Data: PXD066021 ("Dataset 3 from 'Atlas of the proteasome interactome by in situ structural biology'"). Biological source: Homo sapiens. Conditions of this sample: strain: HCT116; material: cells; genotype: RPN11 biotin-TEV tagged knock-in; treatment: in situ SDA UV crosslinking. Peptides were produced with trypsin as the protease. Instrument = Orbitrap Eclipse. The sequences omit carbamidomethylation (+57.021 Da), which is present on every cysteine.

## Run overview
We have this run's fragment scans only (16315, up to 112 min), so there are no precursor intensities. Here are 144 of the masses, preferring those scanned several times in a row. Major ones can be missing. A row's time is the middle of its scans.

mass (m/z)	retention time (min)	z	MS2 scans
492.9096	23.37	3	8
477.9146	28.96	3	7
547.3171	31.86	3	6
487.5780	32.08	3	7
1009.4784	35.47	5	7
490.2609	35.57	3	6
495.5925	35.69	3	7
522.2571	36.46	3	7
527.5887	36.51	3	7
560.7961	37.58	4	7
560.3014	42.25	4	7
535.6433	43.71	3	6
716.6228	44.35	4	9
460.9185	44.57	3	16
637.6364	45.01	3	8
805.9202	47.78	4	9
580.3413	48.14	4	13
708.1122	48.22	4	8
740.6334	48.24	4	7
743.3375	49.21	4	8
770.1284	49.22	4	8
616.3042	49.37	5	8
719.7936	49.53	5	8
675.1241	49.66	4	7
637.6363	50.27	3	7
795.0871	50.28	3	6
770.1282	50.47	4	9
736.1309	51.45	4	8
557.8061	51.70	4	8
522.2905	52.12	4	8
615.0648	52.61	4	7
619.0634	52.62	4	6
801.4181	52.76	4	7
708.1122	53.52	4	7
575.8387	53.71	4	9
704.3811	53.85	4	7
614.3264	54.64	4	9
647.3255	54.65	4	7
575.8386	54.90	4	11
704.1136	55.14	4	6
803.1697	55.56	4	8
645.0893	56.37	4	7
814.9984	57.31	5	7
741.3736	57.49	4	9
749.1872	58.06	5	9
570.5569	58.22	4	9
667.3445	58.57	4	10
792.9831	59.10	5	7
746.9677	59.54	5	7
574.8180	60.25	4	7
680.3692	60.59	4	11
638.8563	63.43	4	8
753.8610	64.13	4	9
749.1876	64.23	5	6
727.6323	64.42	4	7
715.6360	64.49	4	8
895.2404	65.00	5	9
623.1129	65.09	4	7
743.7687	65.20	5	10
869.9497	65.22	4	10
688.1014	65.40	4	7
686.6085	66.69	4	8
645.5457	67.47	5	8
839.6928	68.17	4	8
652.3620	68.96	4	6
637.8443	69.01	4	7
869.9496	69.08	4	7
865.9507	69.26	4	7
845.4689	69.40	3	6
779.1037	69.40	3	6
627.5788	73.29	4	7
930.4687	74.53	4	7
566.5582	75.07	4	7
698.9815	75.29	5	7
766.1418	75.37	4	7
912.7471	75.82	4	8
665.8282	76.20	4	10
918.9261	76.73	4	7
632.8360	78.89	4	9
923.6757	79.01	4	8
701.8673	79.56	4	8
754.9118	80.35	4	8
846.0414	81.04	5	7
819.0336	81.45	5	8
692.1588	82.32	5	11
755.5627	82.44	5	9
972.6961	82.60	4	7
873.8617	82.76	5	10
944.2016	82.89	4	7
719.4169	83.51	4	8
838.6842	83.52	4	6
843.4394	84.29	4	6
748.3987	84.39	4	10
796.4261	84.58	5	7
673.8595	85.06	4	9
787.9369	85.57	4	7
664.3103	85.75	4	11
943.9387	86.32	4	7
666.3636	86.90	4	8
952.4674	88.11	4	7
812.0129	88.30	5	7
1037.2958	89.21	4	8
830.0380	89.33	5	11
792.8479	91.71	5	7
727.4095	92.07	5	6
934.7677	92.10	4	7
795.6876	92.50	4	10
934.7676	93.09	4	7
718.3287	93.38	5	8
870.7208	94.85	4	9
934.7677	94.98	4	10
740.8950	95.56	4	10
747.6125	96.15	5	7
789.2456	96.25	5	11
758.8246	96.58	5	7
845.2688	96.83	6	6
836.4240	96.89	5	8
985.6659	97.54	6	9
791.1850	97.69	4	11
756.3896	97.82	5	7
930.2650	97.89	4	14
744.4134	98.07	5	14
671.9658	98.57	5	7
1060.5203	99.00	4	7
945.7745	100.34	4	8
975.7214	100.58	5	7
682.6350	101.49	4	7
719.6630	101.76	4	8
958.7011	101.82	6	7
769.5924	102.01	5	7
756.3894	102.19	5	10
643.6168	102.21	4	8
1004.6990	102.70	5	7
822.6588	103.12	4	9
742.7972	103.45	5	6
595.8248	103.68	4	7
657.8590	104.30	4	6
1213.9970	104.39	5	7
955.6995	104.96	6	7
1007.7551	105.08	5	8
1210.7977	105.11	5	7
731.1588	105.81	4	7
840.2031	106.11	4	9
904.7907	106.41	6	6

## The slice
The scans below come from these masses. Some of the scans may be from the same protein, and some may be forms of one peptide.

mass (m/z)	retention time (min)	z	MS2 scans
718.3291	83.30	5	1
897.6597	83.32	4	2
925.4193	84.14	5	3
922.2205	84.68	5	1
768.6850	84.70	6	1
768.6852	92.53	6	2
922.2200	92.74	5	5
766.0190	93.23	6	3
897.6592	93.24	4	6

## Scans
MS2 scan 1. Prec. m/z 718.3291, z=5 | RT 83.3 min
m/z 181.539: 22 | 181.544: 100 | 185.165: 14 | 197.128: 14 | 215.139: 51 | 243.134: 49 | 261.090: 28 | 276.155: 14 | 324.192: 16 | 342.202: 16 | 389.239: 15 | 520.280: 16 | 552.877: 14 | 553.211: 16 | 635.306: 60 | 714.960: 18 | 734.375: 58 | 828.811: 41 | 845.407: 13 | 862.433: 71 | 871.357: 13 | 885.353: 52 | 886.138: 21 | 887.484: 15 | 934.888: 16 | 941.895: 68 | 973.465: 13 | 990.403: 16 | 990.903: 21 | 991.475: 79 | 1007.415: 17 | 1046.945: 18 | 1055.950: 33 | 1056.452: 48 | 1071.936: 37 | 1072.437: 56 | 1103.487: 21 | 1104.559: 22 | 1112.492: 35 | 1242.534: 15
Suggested sequence: EIVPYNM(ox)AHNAEHEACDLLMEIEQVDMLEK
ID confidence: 90%
Protein: 26S proteasome non-ATPase regulatory subunit 2 (PSMD2, Q13200)
Peak assignments:
m/z 181.539: 22 unknown | 181.544: 100 unknown | 185.165: 14 unknown | 197.128: 14 int. VP | 215.139: 51 a2 | 243.134: 49 b2 | 261.090: 28 int. ME | 276.155: 14 y2 | 324.192: 16 b3-H2O | 342.202: 16 b3 | 389.239: 15 y3 | 520.280: 16 y4 | 552.877: 14 unknown | 553.211: 16 unknown | 635.306: 60 y5 | 714.960: 18 unknown | 734.375: 58 y6 | 828.811: 41 unknown | 845.407: 13 y7-NH3 | 862.433: 71 y7 | 871.357: 13 unknown | 885.353: 52 unknown | 886.138: 21 unknown | 887.484: 15 unknown | 934.888: 16 unknown | 941.895: 68 b16++ | 973.465: 13 y8-H2O | 990.403: 16 b17-H2O++ | 990.903: 21 b17-NH3++ | 991.475: 79 y8 | 1007.415: 17 unknown | 1046.945: 18 b18-H2O++ | 1055.950: 33 b18++ | 1056.452: 48 b18++ 13C | 1071.936: 37 unknown | 1072.437: 56 unknown | 1103.487: 21 b19-H2O++ | 1104.559: 22 y9 | 1112.492: 35 b19++ | 1242.534: 15 b21++

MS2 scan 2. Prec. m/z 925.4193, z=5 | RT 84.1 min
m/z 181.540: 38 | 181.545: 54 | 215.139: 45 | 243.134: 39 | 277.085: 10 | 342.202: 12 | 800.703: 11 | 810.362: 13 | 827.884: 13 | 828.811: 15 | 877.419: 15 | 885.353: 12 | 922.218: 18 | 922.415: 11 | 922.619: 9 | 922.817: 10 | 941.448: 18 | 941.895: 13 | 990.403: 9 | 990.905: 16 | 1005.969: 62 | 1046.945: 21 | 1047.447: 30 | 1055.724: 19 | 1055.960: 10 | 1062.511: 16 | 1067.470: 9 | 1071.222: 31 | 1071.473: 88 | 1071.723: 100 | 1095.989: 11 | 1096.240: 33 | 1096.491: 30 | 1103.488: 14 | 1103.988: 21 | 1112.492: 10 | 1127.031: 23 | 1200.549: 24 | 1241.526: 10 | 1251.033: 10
Against scan 1, this peptide measures about 1035.45 Da heavier. Shared peaks include scan 1's b2, b3, b16++, b18++ and b19++.
Suggested sequence: EIVPYNM(ox)AHNAEHEACDLLM(ox)EIEQVDMLEKDIDENAYAK
ID confidence: 90%
Protein: 26S proteasome non-ATPase regulatory subunit 2 (PSMD2, Q13200)
Peak assignments:
m/z 181.540: 38 unknown | 181.545: 54 unknown | 215.139: 45 a2 | 243.134: 39 b2 | 277.085: 10 int. M(ox)E | 342.202: 12 b3 | 800.703: 11 y20+++ | 810.362: 13 y7 | 827.884: 13 y14++ | 828.811: 15 unknown | 877.419: 15 y15++ | 885.353: 12 unknown | 922.218: 18 unknown | 922.415: 11 unknown | 922.619: 9 unknown | 922.817: 10 unknown | 941.448: 18 y16++ | 941.895: 13 b16++ | 990.403: 9 b17-H2O++ | 990.905: 16 b17-NH3++ | 1005.969: 62 y17++ | 1046.945: 21 b18-H2O++ | 1047.447: 30 b18-NH3++ | 1055.724: 19 unknown | 1055.960: 10 b18++ | 1062.511: 16 y18++ | 1067.470: 9 unknown | 1071.222: 31 unknown | 1071.473: 88 unknown | 1071.723: 100 unknown | 1095.989: 11 unknown | 1096.240: 33 unknown | 1096.491: 30 unknown | 1103.488: 14 b19-H2O++ | 1103.988: 21 b19-NH3++ | 1112.492: 10 b19++ | 1127.031: 23 y19++ | 1200.549: 24 y20++ | 1241.526: 10 b21-H2O++ | 1251.033: 10 unknown

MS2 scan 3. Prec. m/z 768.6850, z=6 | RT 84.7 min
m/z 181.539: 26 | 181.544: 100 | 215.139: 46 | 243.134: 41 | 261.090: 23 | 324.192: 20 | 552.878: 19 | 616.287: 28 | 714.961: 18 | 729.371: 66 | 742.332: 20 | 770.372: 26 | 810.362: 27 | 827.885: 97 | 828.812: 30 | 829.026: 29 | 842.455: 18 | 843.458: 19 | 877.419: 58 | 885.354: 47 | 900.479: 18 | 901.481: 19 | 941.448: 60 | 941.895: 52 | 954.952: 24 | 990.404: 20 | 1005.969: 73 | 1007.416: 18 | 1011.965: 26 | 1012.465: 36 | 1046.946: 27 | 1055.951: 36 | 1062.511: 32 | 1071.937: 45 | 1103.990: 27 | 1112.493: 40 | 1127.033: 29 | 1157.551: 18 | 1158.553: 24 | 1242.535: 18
Against scan 2, the neutral mass is about 15.99 Da lighter. The peaks in common include scan 2's b19++, y7, y14++, y15++, y16++, y17++, y18++ and y19++.
Suggested sequence: EIVPYNM(ox)AHNAEHEACDLLMEIEQVDMLEKDIDENAYAK
ID confidence: 90%
Protein: 26S proteasome non-ATPase regulatory subunit 2 (PSMD2, Q13200)
Peak assignments:
m/z 181.539: 26 unknown | 181.544: 100 unknown | 215.139: 46 a2 | 243.134: 41 b2 | 261.090: 23 int. ME | 324.192: 20 b3-H2O | 552.878: 19 unknown | 616.287: 28 unknown | 714.961: 18 unknown | 729.371: 66 unknown | 742.332: 20 unknown | 770.372: 26 y13++ | 810.362: 27 y7 | 827.885: 97 y14++ | 828.812: 30 unknown | 829.026: 29 unknown | 842.455: 18 unknown | 843.458: 19 unknown | 877.419: 58 y15++ | 885.354: 47 unknown | 900.479: 18 unknown | 901.481: 19 unknown | 941.448: 60 y16++ | 941.895: 52 b16++ | 954.952: 24 unknown | 990.404: 20 b17-H2O++ | 1005.969: 73 y17++ | 1007.416: 18 unknown | 1011.965: 26 unknown | 1012.465: 36 unknown | 1046.946: 27 b18-H2O++ | 1055.951: 36 b18++ | 1062.511: 32 y18++ | 1071.937: 45 unknown | 1103.990: 27 b19-NH3++ | 1112.493: 40 b19++ | 1127.033: 29 y19++ | 1157.551: 18 unknown | 1158.553: 24 unknown | 1242.535: 18 b21++

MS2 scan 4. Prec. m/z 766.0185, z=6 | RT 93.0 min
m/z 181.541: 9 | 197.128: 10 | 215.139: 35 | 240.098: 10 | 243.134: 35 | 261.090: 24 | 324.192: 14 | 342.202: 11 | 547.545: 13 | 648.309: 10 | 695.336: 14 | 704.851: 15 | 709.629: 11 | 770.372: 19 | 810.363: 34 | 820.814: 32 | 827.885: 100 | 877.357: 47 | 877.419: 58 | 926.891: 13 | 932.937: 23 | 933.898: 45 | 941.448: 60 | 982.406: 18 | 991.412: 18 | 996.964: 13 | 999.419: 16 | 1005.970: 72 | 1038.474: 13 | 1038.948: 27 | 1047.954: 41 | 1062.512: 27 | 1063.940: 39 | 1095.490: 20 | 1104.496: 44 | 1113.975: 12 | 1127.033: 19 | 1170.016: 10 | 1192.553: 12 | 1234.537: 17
Compared with scan 3, this peptide measures about 16.00 Da lighter. Shared peaks include that scan's y7, y13++, y14++, y15++, y16++, y17++, y18++ and y19++. Moved by the same mass, divided by the ion's charge: that scan's b16++ to 933.898, b18++ to 1047.954, b19++ to 1104.496, b21++ to 1234.537.
Suggested sequence: EIVPYNMAHNAEHEACDLLMEIEQVDMLEKDIDENAYAK
ID confidence: 90%
Protein: 26S proteasome non-ATPase regulatory subunit 2 (PSMD2, Q13200)
Peak assignments:
m/z 181.541: 9 unknown | 197.128: 10 int. VP | 215.139: 35 a2 | 240.098: 10 unknown | 243.134: 35 b2 | 261.090: 24 int. ME | 324.192: 14 b3-H2O | 342.202: 11 b3 | 547.545: 13 unknown | 648.309: 10 y11++ | 695.336: 14 y6 | 704.851: 15 y12++ | 709.629: 11 unknown | 770.372: 19 y13++ | 810.363: 34 y7 | 820.814: 32 unknown | 827.885: 100 y14++ | 877.357: 47 unknown | 877.419: 58 y15++ | 926.891: 13 unknown | 932.937: 23 y16-NH3++ | 933.898: 45 b16++ | 941.448: 60 y16++ | 982.406: 18 b17-H2O++ | 991.412: 18 b17++ | 996.964: 13 y17-H2O++ | 999.419: 16 unknown | 1005.970: 72 y17++ | 1038.474: 13 y9 | 1038.948: 27 b18-H2O++ | 1047.954: 41 b18++ | 1062.512: 27 y18++ | 1063.940: 39 unknown | 1095.490: 20 b19-H2O++ | 1104.496: 44 b19++ | 1113.975: 12 unknown | 1127.033: 19 y19++ | 1170.016: 10 b20++ | 1192.553: 12 y20++ | 1234.537: 17 b21++

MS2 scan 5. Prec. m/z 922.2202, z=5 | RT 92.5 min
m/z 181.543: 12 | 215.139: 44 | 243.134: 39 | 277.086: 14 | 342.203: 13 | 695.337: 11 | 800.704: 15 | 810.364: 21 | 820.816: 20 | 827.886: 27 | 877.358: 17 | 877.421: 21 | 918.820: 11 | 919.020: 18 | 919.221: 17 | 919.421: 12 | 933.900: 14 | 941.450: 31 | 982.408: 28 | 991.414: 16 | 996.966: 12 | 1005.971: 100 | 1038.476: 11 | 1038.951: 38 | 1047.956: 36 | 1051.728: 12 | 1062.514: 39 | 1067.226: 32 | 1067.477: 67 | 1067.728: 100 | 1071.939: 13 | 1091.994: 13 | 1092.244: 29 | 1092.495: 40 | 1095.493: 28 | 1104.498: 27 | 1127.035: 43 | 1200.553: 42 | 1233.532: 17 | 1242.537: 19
Same neutral mass as scan 3, in a different charge state, but 8 min later. A modification may sit on another residue here, which would move the fragments between the two sites. Recurring here: that scan's b21++, y7, y14++, y15++, y16++, y17++, y18++ and y19++.
Suggested sequence: EIVPYNMAHNAEHEACDLLM(ox)EIEQVDMLEKDIDENAYAK
ID confidence: 90%
Protein: 26S proteasome non-ATPase regulatory subunit 2 (PSMD2, Q13200)
Peak assignments:
m/z 181.543: 12 unknown | 215.139: 44 a2 | 243.134: 39 b2 | 277.086: 14 int. M(ox)E | 342.203: 13 b3 | 695.337: 11 y6 | 800.704: 15 y20+++ | 810.364: 21 y7 | 820.816: 20 unknown | 827.886: 27 y14++ | 877.358: 17 unknown | 877.421: 21 y15++ | 918.820: 11 parent-NH3^5 | 919.020: 18 parent-NH3^5 13C | 919.221: 17 parent-NH3^5 13C2 | 919.421: 12 parent-NH3^5 13C3 | 933.900: 14 b16++ | 941.450: 31 y16++ | 982.408: 28 b17-H2O++ | 991.414: 16 b17++ | 996.966: 12 y17-H2O++ | 1005.971: 100 y17++ | 1038.476: 11 y9 | 1038.951: 38 b18-H2O++ | 1047.956: 36 b18++ | 1051.728: 12 unknown | 1062.514: 39 y18++ | 1067.226: 32 unknown | 1067.477: 67 unknown | 1067.728: 100 unknown | 1071.939: 13 unknown | 1091.994: 13 unknown | 1092.244: 29 unknown | 1092.495: 40 unknown | 1095.493: 28 b19-H2O++ | 1104.498: 27 b19++ | 1127.035: 43 y19++ | 1200.553: 42 y20++ | 1233.532: 17 b21-H2O++ | 1242.537: 19 b21++

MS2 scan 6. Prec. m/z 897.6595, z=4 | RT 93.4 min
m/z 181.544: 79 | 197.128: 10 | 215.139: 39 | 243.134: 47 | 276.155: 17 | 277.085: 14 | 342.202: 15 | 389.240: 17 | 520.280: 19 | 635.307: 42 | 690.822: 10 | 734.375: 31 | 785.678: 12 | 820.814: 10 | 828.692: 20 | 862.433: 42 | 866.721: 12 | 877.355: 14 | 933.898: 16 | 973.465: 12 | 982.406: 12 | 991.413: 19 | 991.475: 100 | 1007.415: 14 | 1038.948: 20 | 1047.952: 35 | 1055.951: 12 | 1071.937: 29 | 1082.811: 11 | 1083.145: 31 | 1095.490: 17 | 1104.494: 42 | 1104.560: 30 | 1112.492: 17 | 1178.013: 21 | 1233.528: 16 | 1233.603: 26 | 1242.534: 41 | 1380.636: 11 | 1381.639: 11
The same neutral mass as scan 1, in a different charge state, but 10 min later. A modification may sit on another residue here, which would move the fragments between the two sites. Recurring here: that scan's y2, y3, y4, y5, y6, y7, y8 and y9.
Suggested sequence: EIVPYNMAHNAEHEACDLLM(ox)EIEQVDMLEK
ID confidence: 98%
Protein: 26S proteasome non-ATPase regulatory subunit 2 (PSMD2, Q13200)
Peak assignments:
m/z 181.544: 79 unknown | 197.128: 10 int. VP | 215.139: 39 a2 | 243.134: 47 b2 | 276.155: 17 y2 | 277.085: 14 int. M(ox)E | 342.202: 15 b3 | 389.240: 17 y3 | 520.280: 19 y4 | 635.307: 42 y5 | 690.822: 10 y11++ | 734.375: 31 y6 | 785.678: 12 b20+++ | 820.814: 10 unknown | 828.692: 20 b21+++ | 862.433: 42 y7 | 866.721: 12 unknown | 877.355: 14 unknown | 933.898: 16 b16++ | 973.465: 12 y8-H2O | 982.406: 12 b17-H2O++ | 991.413: 19 b17++ | 991.475: 100 y8 | 1007.415: 14 unknown | 1038.948: 20 b18-H2O++ | 1047.952: 35 b18++ | 1055.951: 12 unknown | 1071.937: 29 unknown | 1082.811: 11 y27+++ | 1083.145: 31 y27+++ 13C | 1095.490: 17 b19-H2O++ | 1104.494: 42 b19++ | 1104.560: 30 y9 | 1112.492: 17 unknown | 1178.013: 21 b20++ | 1233.528: 16 b21-H2O++ | 1233.603: 26 y10 | 1242.534: 41 b21++ | 1380.636: 11 y11 | 1381.639: 11 y11 13C

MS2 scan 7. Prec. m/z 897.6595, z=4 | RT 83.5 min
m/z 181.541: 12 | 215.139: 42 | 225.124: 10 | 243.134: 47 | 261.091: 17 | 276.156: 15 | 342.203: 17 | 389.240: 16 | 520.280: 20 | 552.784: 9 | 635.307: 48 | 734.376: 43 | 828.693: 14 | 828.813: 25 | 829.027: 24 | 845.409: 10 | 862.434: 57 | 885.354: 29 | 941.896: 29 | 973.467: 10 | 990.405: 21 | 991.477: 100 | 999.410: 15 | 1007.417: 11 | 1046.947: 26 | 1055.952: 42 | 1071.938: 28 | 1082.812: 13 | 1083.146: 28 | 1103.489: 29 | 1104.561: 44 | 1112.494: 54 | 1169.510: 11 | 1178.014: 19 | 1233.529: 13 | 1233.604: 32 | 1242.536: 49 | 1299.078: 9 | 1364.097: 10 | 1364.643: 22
The same precursor as scan 6, but 10 min earlier. A modification may sit on another residue here, which would move the fragments between the two sites. Recurring here: scan 6's y4, y5, y6, y7, y8, y9, y10 and y27+++.
Suggested sequence: EIVPYNM(ox)AHNAEHEACDLLMEIEQVDMLEK
ID confidence: 98%
Protein: 26S proteasome non-ATPase regulatory subunit 2 (PSMD2, Q13200)
Peak assignments:
m/z 181.541: 12 unknown | 215.139: 42 a2 | 225.124: 10 b2-H2O | 243.134: 47 b2 | 261.091: 17 int. ME | 276.156: 15 y2 | 342.203: 17 b3 | 389.240: 16 y3 | 520.280: 20 y4 | 552.784: 9 y9++ | 635.307: 48 y5 | 734.376: 43 y6 | 828.693: 14 b21+++ | 828.813: 25 unknown | 829.027: 24 b21+++ 13C | 845.409: 10 y7-NH3 | 862.434: 57 y7 | 885.354: 29 unknown | 941.896: 29 b16++ | 973.467: 10 y8-H2O | 990.405: 21 b17-H2O++ | 991.477: 100 y8 | 999.410: 15 b17++ | 1007.417: 11 unknown | 1046.947: 26 b18-H2O++ | 1055.952: 42 b18++ | 1071.938: 28 unknown | 1082.812: 13 y27+++ | 1083.146: 28 y27+++ 13C | 1103.489: 29 b19-H2O++ | 1104.561: 44 y9 | 1112.494: 54 b19++ | 1169.510: 11 b20-NH3++ | 1178.014: 19 b20++ | 1233.529: 13 b21-H2O++ | 1233.604: 32 y10 | 1242.536: 49 b21++ | 1299.078: 9 b22++ | 1364.097: 10 unknown | 1364.643: 22 y11

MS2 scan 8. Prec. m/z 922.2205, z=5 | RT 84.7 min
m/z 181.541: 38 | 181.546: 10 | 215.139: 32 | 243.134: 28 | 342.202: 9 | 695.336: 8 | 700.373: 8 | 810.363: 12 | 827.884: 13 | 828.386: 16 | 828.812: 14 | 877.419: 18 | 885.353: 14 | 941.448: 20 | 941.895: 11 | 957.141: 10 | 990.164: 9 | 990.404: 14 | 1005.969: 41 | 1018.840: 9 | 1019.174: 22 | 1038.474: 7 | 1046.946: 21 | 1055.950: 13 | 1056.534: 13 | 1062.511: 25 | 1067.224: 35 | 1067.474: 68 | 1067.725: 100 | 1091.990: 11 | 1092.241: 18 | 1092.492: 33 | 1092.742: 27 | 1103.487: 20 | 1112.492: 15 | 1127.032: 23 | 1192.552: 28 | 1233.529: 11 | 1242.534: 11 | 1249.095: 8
Same neutral mass as scan 3, in a different charge state and at about the same time. The peaks in common include that scan's b21++, y7, y14++, y15++, y16++, y17++, y18++ and y19++.
Suggested sequence: EIVPYNM(ox)AHNAEHEACDLLMEIEQVDMLEKDIDENAYAK
ID confidence: 90%
Protein: 26S proteasome non-ATPase regulatory subunit 2 (PSMD2, Q13200)
Peak assignments:
m/z 181.541: 38 unknown | 181.546: 10 unknown | 215.139: 32 a2 | 243.134: 28 b2 | 342.202: 9 b3 | 695.336: 8 y6 | 700.373: 8 unknown | 810.363: 12 y7 | 827.884: 13 y14++ | 828.386: 16 y14++ 13C | 828.812: 14 unknown | 877.419: 18 y15++ | 885.353: 14 unknown | 941.448: 20 y16++ | 941.895: 11 b16++ | 957.141: 10 unknown | 990.164: 9 unknown | 990.404: 14 b17-H2O++ | 1005.969: 41 y17++ | 1018.840: 9 unknown | 1019.174: 22 unknown | 1038.474: 7 y9 | 1046.946: 21 b18-H2O++ | 1055.950: 13 b18++ | 1056.534: 13 unknown | 1062.511: 25 y18++ | 1067.224: 35 unknown | 1067.474: 68 unknown | 1067.725: 100 unknown | 1091.990: 11 unknown | 1092.241: 18 unknown | 1092.492: 33 unknown | 1092.742: 27 unknown | 1103.487: 20 b19-H2O++ | 1112.492: 15 b19++ | 1127.032: 23 y19++ | 1192.552: 28 y20++ | 1233.529: 11 b21-H2O++ | 1242.534: 11 b21++ | 1249.095: 8 y21++

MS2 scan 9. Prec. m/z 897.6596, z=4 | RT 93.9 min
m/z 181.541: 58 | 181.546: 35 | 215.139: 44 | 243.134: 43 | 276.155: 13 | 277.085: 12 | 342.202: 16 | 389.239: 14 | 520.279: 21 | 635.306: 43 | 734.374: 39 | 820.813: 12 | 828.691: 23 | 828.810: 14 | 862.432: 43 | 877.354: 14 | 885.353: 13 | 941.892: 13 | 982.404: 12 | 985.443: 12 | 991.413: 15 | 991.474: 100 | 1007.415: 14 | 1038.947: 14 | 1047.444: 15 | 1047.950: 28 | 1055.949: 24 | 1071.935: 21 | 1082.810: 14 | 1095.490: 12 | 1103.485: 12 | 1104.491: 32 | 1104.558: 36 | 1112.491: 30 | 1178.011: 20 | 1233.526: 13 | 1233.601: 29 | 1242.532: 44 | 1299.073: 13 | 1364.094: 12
The same neutral mass as scan 1, in a different charge state, but 11 min later. Shared peaks include scan 1's y2, y3, y4, y5, y6, y7, y8 and y9.
Suggested sequence: EIVPYNM(ox)AHNAEHEACDLLMEIEQVDMLEK
ID confidence: 60%
Lower-ranked matches: EIVPYNMAHNAEHEACDLLM(ox)EIEQVDMLEK 30%
Positional isomers that this scan does not fully resolve.
Protein: 26S proteasome non-ATPase regulatory subunit 2 (PSMD2, Q13200)
Peak assignments (best match):
m/z 181.541: 58 unknown | 181.546: 35 unknown | 215.139: 44 a2 | 243.134: 43 b2 | 276.155: 13 y2 | 277.085: 12 unknown | 342.202: 16 b3 | 389.239: 14 y3 | 520.279: 21 y4 | 635.306: 43 y5 | 734.374: 39 y6 | 820.813: 12 unknown | 828.691: 23 b21+++ | 828.810: 14 unknown | 862.432: 43 y7 | 877.354: 14 unknown | 885.353: 13 unknown | 941.892: 13 b16++ | 982.404: 12 unknown | 985.443: 12 unknown | 991.413: 15 unknown | 991.474: 100 y8 | 1007.415: 14 unknown | 1038.947: 14 unknown | 1047.444: 15 b18-NH3++ | 1047.950: 28 b18-NH3++ 13C | 1055.949: 24 b18++ | 1071.935: 21 unknown | 1082.810: 14 y27+++ | 1095.490: 12 unknown | 1103.485: 12 b19-H2O++ | 1104.491: 32 unknown | 1104.558: 36 y9 | 1112.491: 30 b19++ | 1178.011: 20 b20++ | 1233.526: 13 b21-H2O++ | 1233.601: 29 y10 | 1242.532: 44 b21++ | 1299.073: 13 b22++ | 1364.094: 12 unknown

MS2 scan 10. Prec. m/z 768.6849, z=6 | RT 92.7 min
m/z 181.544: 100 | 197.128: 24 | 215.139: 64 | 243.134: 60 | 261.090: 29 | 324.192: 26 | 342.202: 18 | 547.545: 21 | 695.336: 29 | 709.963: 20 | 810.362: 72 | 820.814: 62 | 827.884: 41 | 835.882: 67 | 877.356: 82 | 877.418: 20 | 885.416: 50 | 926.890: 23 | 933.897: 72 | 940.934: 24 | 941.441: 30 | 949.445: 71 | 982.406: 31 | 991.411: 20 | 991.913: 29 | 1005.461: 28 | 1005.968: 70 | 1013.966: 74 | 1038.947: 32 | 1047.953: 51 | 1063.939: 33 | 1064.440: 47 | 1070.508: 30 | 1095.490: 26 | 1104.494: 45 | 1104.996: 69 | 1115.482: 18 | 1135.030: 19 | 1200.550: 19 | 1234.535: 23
The same neutral mass as scan 8, in a different charge state, but 8 min later. A modification may sit on another residue here, which would move the fragments between the two sites. Shared peaks include that scan's b2, b3, y6 and y7.
Suggested sequence: EIVPYNMAHNAEHEACDLLMEIEQVDM(ox)LEKDIDENAYAK
ID confidence: 90%
Protein: 26S proteasome non-ATPase regulatory subunit 2 (PSMD2, Q13200)
Peak assignments:
m/z 181.544: 100 unknown | 197.128: 24 int. VP | 215.139: 64 a2 | 243.134: 60 b2 | 261.090: 29 int. ME | 324.192: 26 b3-H2O | 342.202: 18 b3 | 547.545: 21 unknown | 695.336: 29 y6 | 709.963: 20 unknown | 810.362: 72 y7 | 820.814: 62 unknown | 827.884: 41 unknown | 835.882: 67 y14++ | 877.356: 82 unknown | 877.418: 20 unknown | 885.416: 50 y15++ | 926.890: 23 unknown | 933.897: 72 b16++ | 940.934: 24 y16-NH3++ | 941.441: 30 y16-NH3++ 13C | 949.445: 71 y16++ | 982.406: 31 b17-H2O++ | 991.411: 20 b17++ | 991.913: 29 b17++ 13C | 1005.461: 28 y17-NH3++ | 1005.968: 70 unknown | 1013.966: 74 y17++ | 1038.947: 32 b18-H2O++ | 1047.953: 51 b18++ | 1063.939: 33 unknown | 1064.440: 47 unknown | 1070.508: 30 y18++ | 1095.490: 26 b19-H2O++ | 1104.494: 45 b19++ | 1104.996: 69 b19++ 13C | 1115.482: 18 unknown | 1135.030: 19 y19++ | 1200.550: 19 y20++ | 1234.535: 23 b21++

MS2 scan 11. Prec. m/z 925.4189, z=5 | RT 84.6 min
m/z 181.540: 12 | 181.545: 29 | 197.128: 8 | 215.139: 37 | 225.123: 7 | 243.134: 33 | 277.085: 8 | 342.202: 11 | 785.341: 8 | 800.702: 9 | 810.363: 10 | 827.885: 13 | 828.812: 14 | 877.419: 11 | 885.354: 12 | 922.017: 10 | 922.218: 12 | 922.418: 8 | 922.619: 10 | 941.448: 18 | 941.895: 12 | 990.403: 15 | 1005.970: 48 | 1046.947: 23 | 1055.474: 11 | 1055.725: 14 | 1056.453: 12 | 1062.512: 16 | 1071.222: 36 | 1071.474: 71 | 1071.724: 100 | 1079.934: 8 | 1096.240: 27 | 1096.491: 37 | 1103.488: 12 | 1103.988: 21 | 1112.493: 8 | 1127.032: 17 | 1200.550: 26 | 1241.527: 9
Same precursor as scan 2 and at about the same time. The peaks in common include that scan's y14++, y15++, y16++, y17++, y18++, y19++, y20++ and y20+++.
Suggested sequence: EIVPYNM(ox)AHNAEHEACDLLM(ox)EIEQVDMLEKDIDENAYAK
ID confidence: 90%
Protein: 26S proteasome non-ATPase regulatory subunit 2 (PSMD2, Q13200)
Peak assignments:
m/z 181.540: 12 unknown | 181.545: 29 unknown | 197.128: 8 int. VP | 215.139: 37 a2 | 225.123: 7 b2-H2O | 243.134: 33 b2 | 277.085: 8 int. M(ox)E | 342.202: 11 b3 | 785.341: 8 unknown | 800.702: 9 y20+++ | 810.363: 10 y7 | 827.885: 13 y14++ | 828.812: 14 unknown | 877.419: 11 y15++ | 885.354: 12 unknown | 922.017: 10 parent-NH3^5 | 922.218: 12 parent-NH3^5 13C | 922.418: 8 parent-NH3^5 13C2 | 922.619: 10 parent-NH3^5 13C3 | 941.448: 18 y16++ | 941.895: 12 b16++ | 990.403: 15 b17-H2O++ | 1005.970: 48 y17++ | 1046.947: 23 b18-H2O++ | 1055.474: 11 unknown | 1055.725: 14 unknown | 1056.453: 12 unknown | 1062.512: 16 y18++ | 1071.222: 36 unknown | 1071.474: 71 unknown | 1071.724: 100 unknown | 1079.934: 8 unknown | 1096.240: 27 unknown | 1096.491: 37 unknown | 1103.488: 12 b19-H2O++ | 1103.988: 21 b19-NH3++ | 1112.493: 8 b19++ | 1127.032: 17 y19++ | 1200.550: 26 y20++ | 1241.527: 9 b21-H2O++

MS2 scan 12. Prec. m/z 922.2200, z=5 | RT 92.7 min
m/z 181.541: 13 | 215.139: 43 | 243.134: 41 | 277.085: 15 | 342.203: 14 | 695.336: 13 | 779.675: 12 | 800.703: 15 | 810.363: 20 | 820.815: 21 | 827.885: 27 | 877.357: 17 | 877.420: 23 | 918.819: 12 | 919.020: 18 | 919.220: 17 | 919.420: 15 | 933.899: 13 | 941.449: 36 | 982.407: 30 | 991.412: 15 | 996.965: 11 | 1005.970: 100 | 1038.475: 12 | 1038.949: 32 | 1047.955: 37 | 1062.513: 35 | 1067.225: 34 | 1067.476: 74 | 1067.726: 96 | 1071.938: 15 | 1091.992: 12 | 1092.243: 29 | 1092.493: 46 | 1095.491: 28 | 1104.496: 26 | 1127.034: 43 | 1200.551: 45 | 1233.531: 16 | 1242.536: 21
The same precursor as scan 5 and at about the same time. The peaks in common include scan 5's y14++, y15++, y16++, y17++, y18++, y19++, y20++ and y20+++.
Suggested sequence: EIVPYNMAHNAEHEACDLLM(ox)EIEQVDMLEKDIDENAYAK
ID confidence: 90%
Protein: 26S proteasome non-ATPase regulatory subunit 2 (PSMD2, Q13200)
Peak assignments:
m/z 181.541: 13 unknown | 215.139: 43 a2 | 243.134: 41 b2 | 277.085: 15 int. M(ox)E | 342.203: 14 b3 | 695.336: 13 y6 | 779.675: 12 unknown | 800.703: 15 y20+++ | 810.363: 20 y7 | 820.815: 21 unknown | 827.885: 27 y14++ | 877.357: 17 unknown | 877.420: 23 y15++ | 918.819: 12 parent-NH3^5 | 919.020: 18 parent-NH3^5 13C | 919.220: 17 parent-NH3^5 13C2 | 919.420: 15 parent-NH3^5 13C3 | 933.899: 13 b16++ | 941.449: 36 y16++ | 982.407: 30 b17-H2O++ | 991.412: 15 b17++ | 996.965: 11 y17-H2O++ | 1005.970: 100 y17++ | 1038.475: 12 y9 | 1038.949: 32 b18-H2O++ | 1047.955: 37 b18++ | 1062.513: 35 y18++ | 1067.225: 34 unknown | 1067.476: 74 unknown | 1067.726: 96 unknown | 1071.938: 15 unknown | 1091.992: 12 unknown | 1092.243: 29 unknown | 1092.493: 46 unknown | 1095.491: 28 b19-H2O++ | 1104.496: 26 b19++ | 1127.034: 43 y19++ | 1200.551: 45 y20++ | 1233.531: 16 b21-H2O++ | 1242.536: 21 b21++

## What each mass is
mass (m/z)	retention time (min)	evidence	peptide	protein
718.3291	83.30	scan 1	EIVPYNM(ox)AHNAEHEACDLLMEIEQVDMLEK	PSMD2
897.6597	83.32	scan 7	EIVPYNM(ox)AHNAEHEACDLLMEIEQVDMLEK	PSMD2
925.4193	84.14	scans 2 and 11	EIVPYNM(ox)AHNAEHEACDLLM(ox)EIEQVDMLEKDIDENAYAK	PSMD2
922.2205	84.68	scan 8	EIVPYNM(ox)AHNAEHEACDLLMEIEQVDMLEKDIDENAYAK	PSMD2
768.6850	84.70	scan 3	EIVPYNM(ox)AHNAEHEACDLLMEIEQVDMLEKDIDENAYAK	PSMD2
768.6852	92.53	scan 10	EIVPYNMAHNAEHEACDLLMEIEQVDM(ox)LEKDIDENAYAK	PSMD2
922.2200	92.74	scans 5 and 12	EIVPYNMAHNAEHEACDLLM(ox)EIEQVDMLEKDIDENAYAK	PSMD2
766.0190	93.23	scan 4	EIVPYNMAHNAEHEACDLLMEIEQVDMLEKDIDENAYAK	PSMD2
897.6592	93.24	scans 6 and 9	EIVPYNMAHNAEHEACDLLM(ox)EIEQVDMLEK	PSMD2

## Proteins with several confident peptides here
- Scans 1, 2, 3, 4, 5, 6, 7, 8, 9, 10, 11 and 12: 2 peptides of 26S proteasome non-ATPase regulatory subunit 2 (PSMD2, Q13200). These scans cover residues 190-228 of its 908 residues.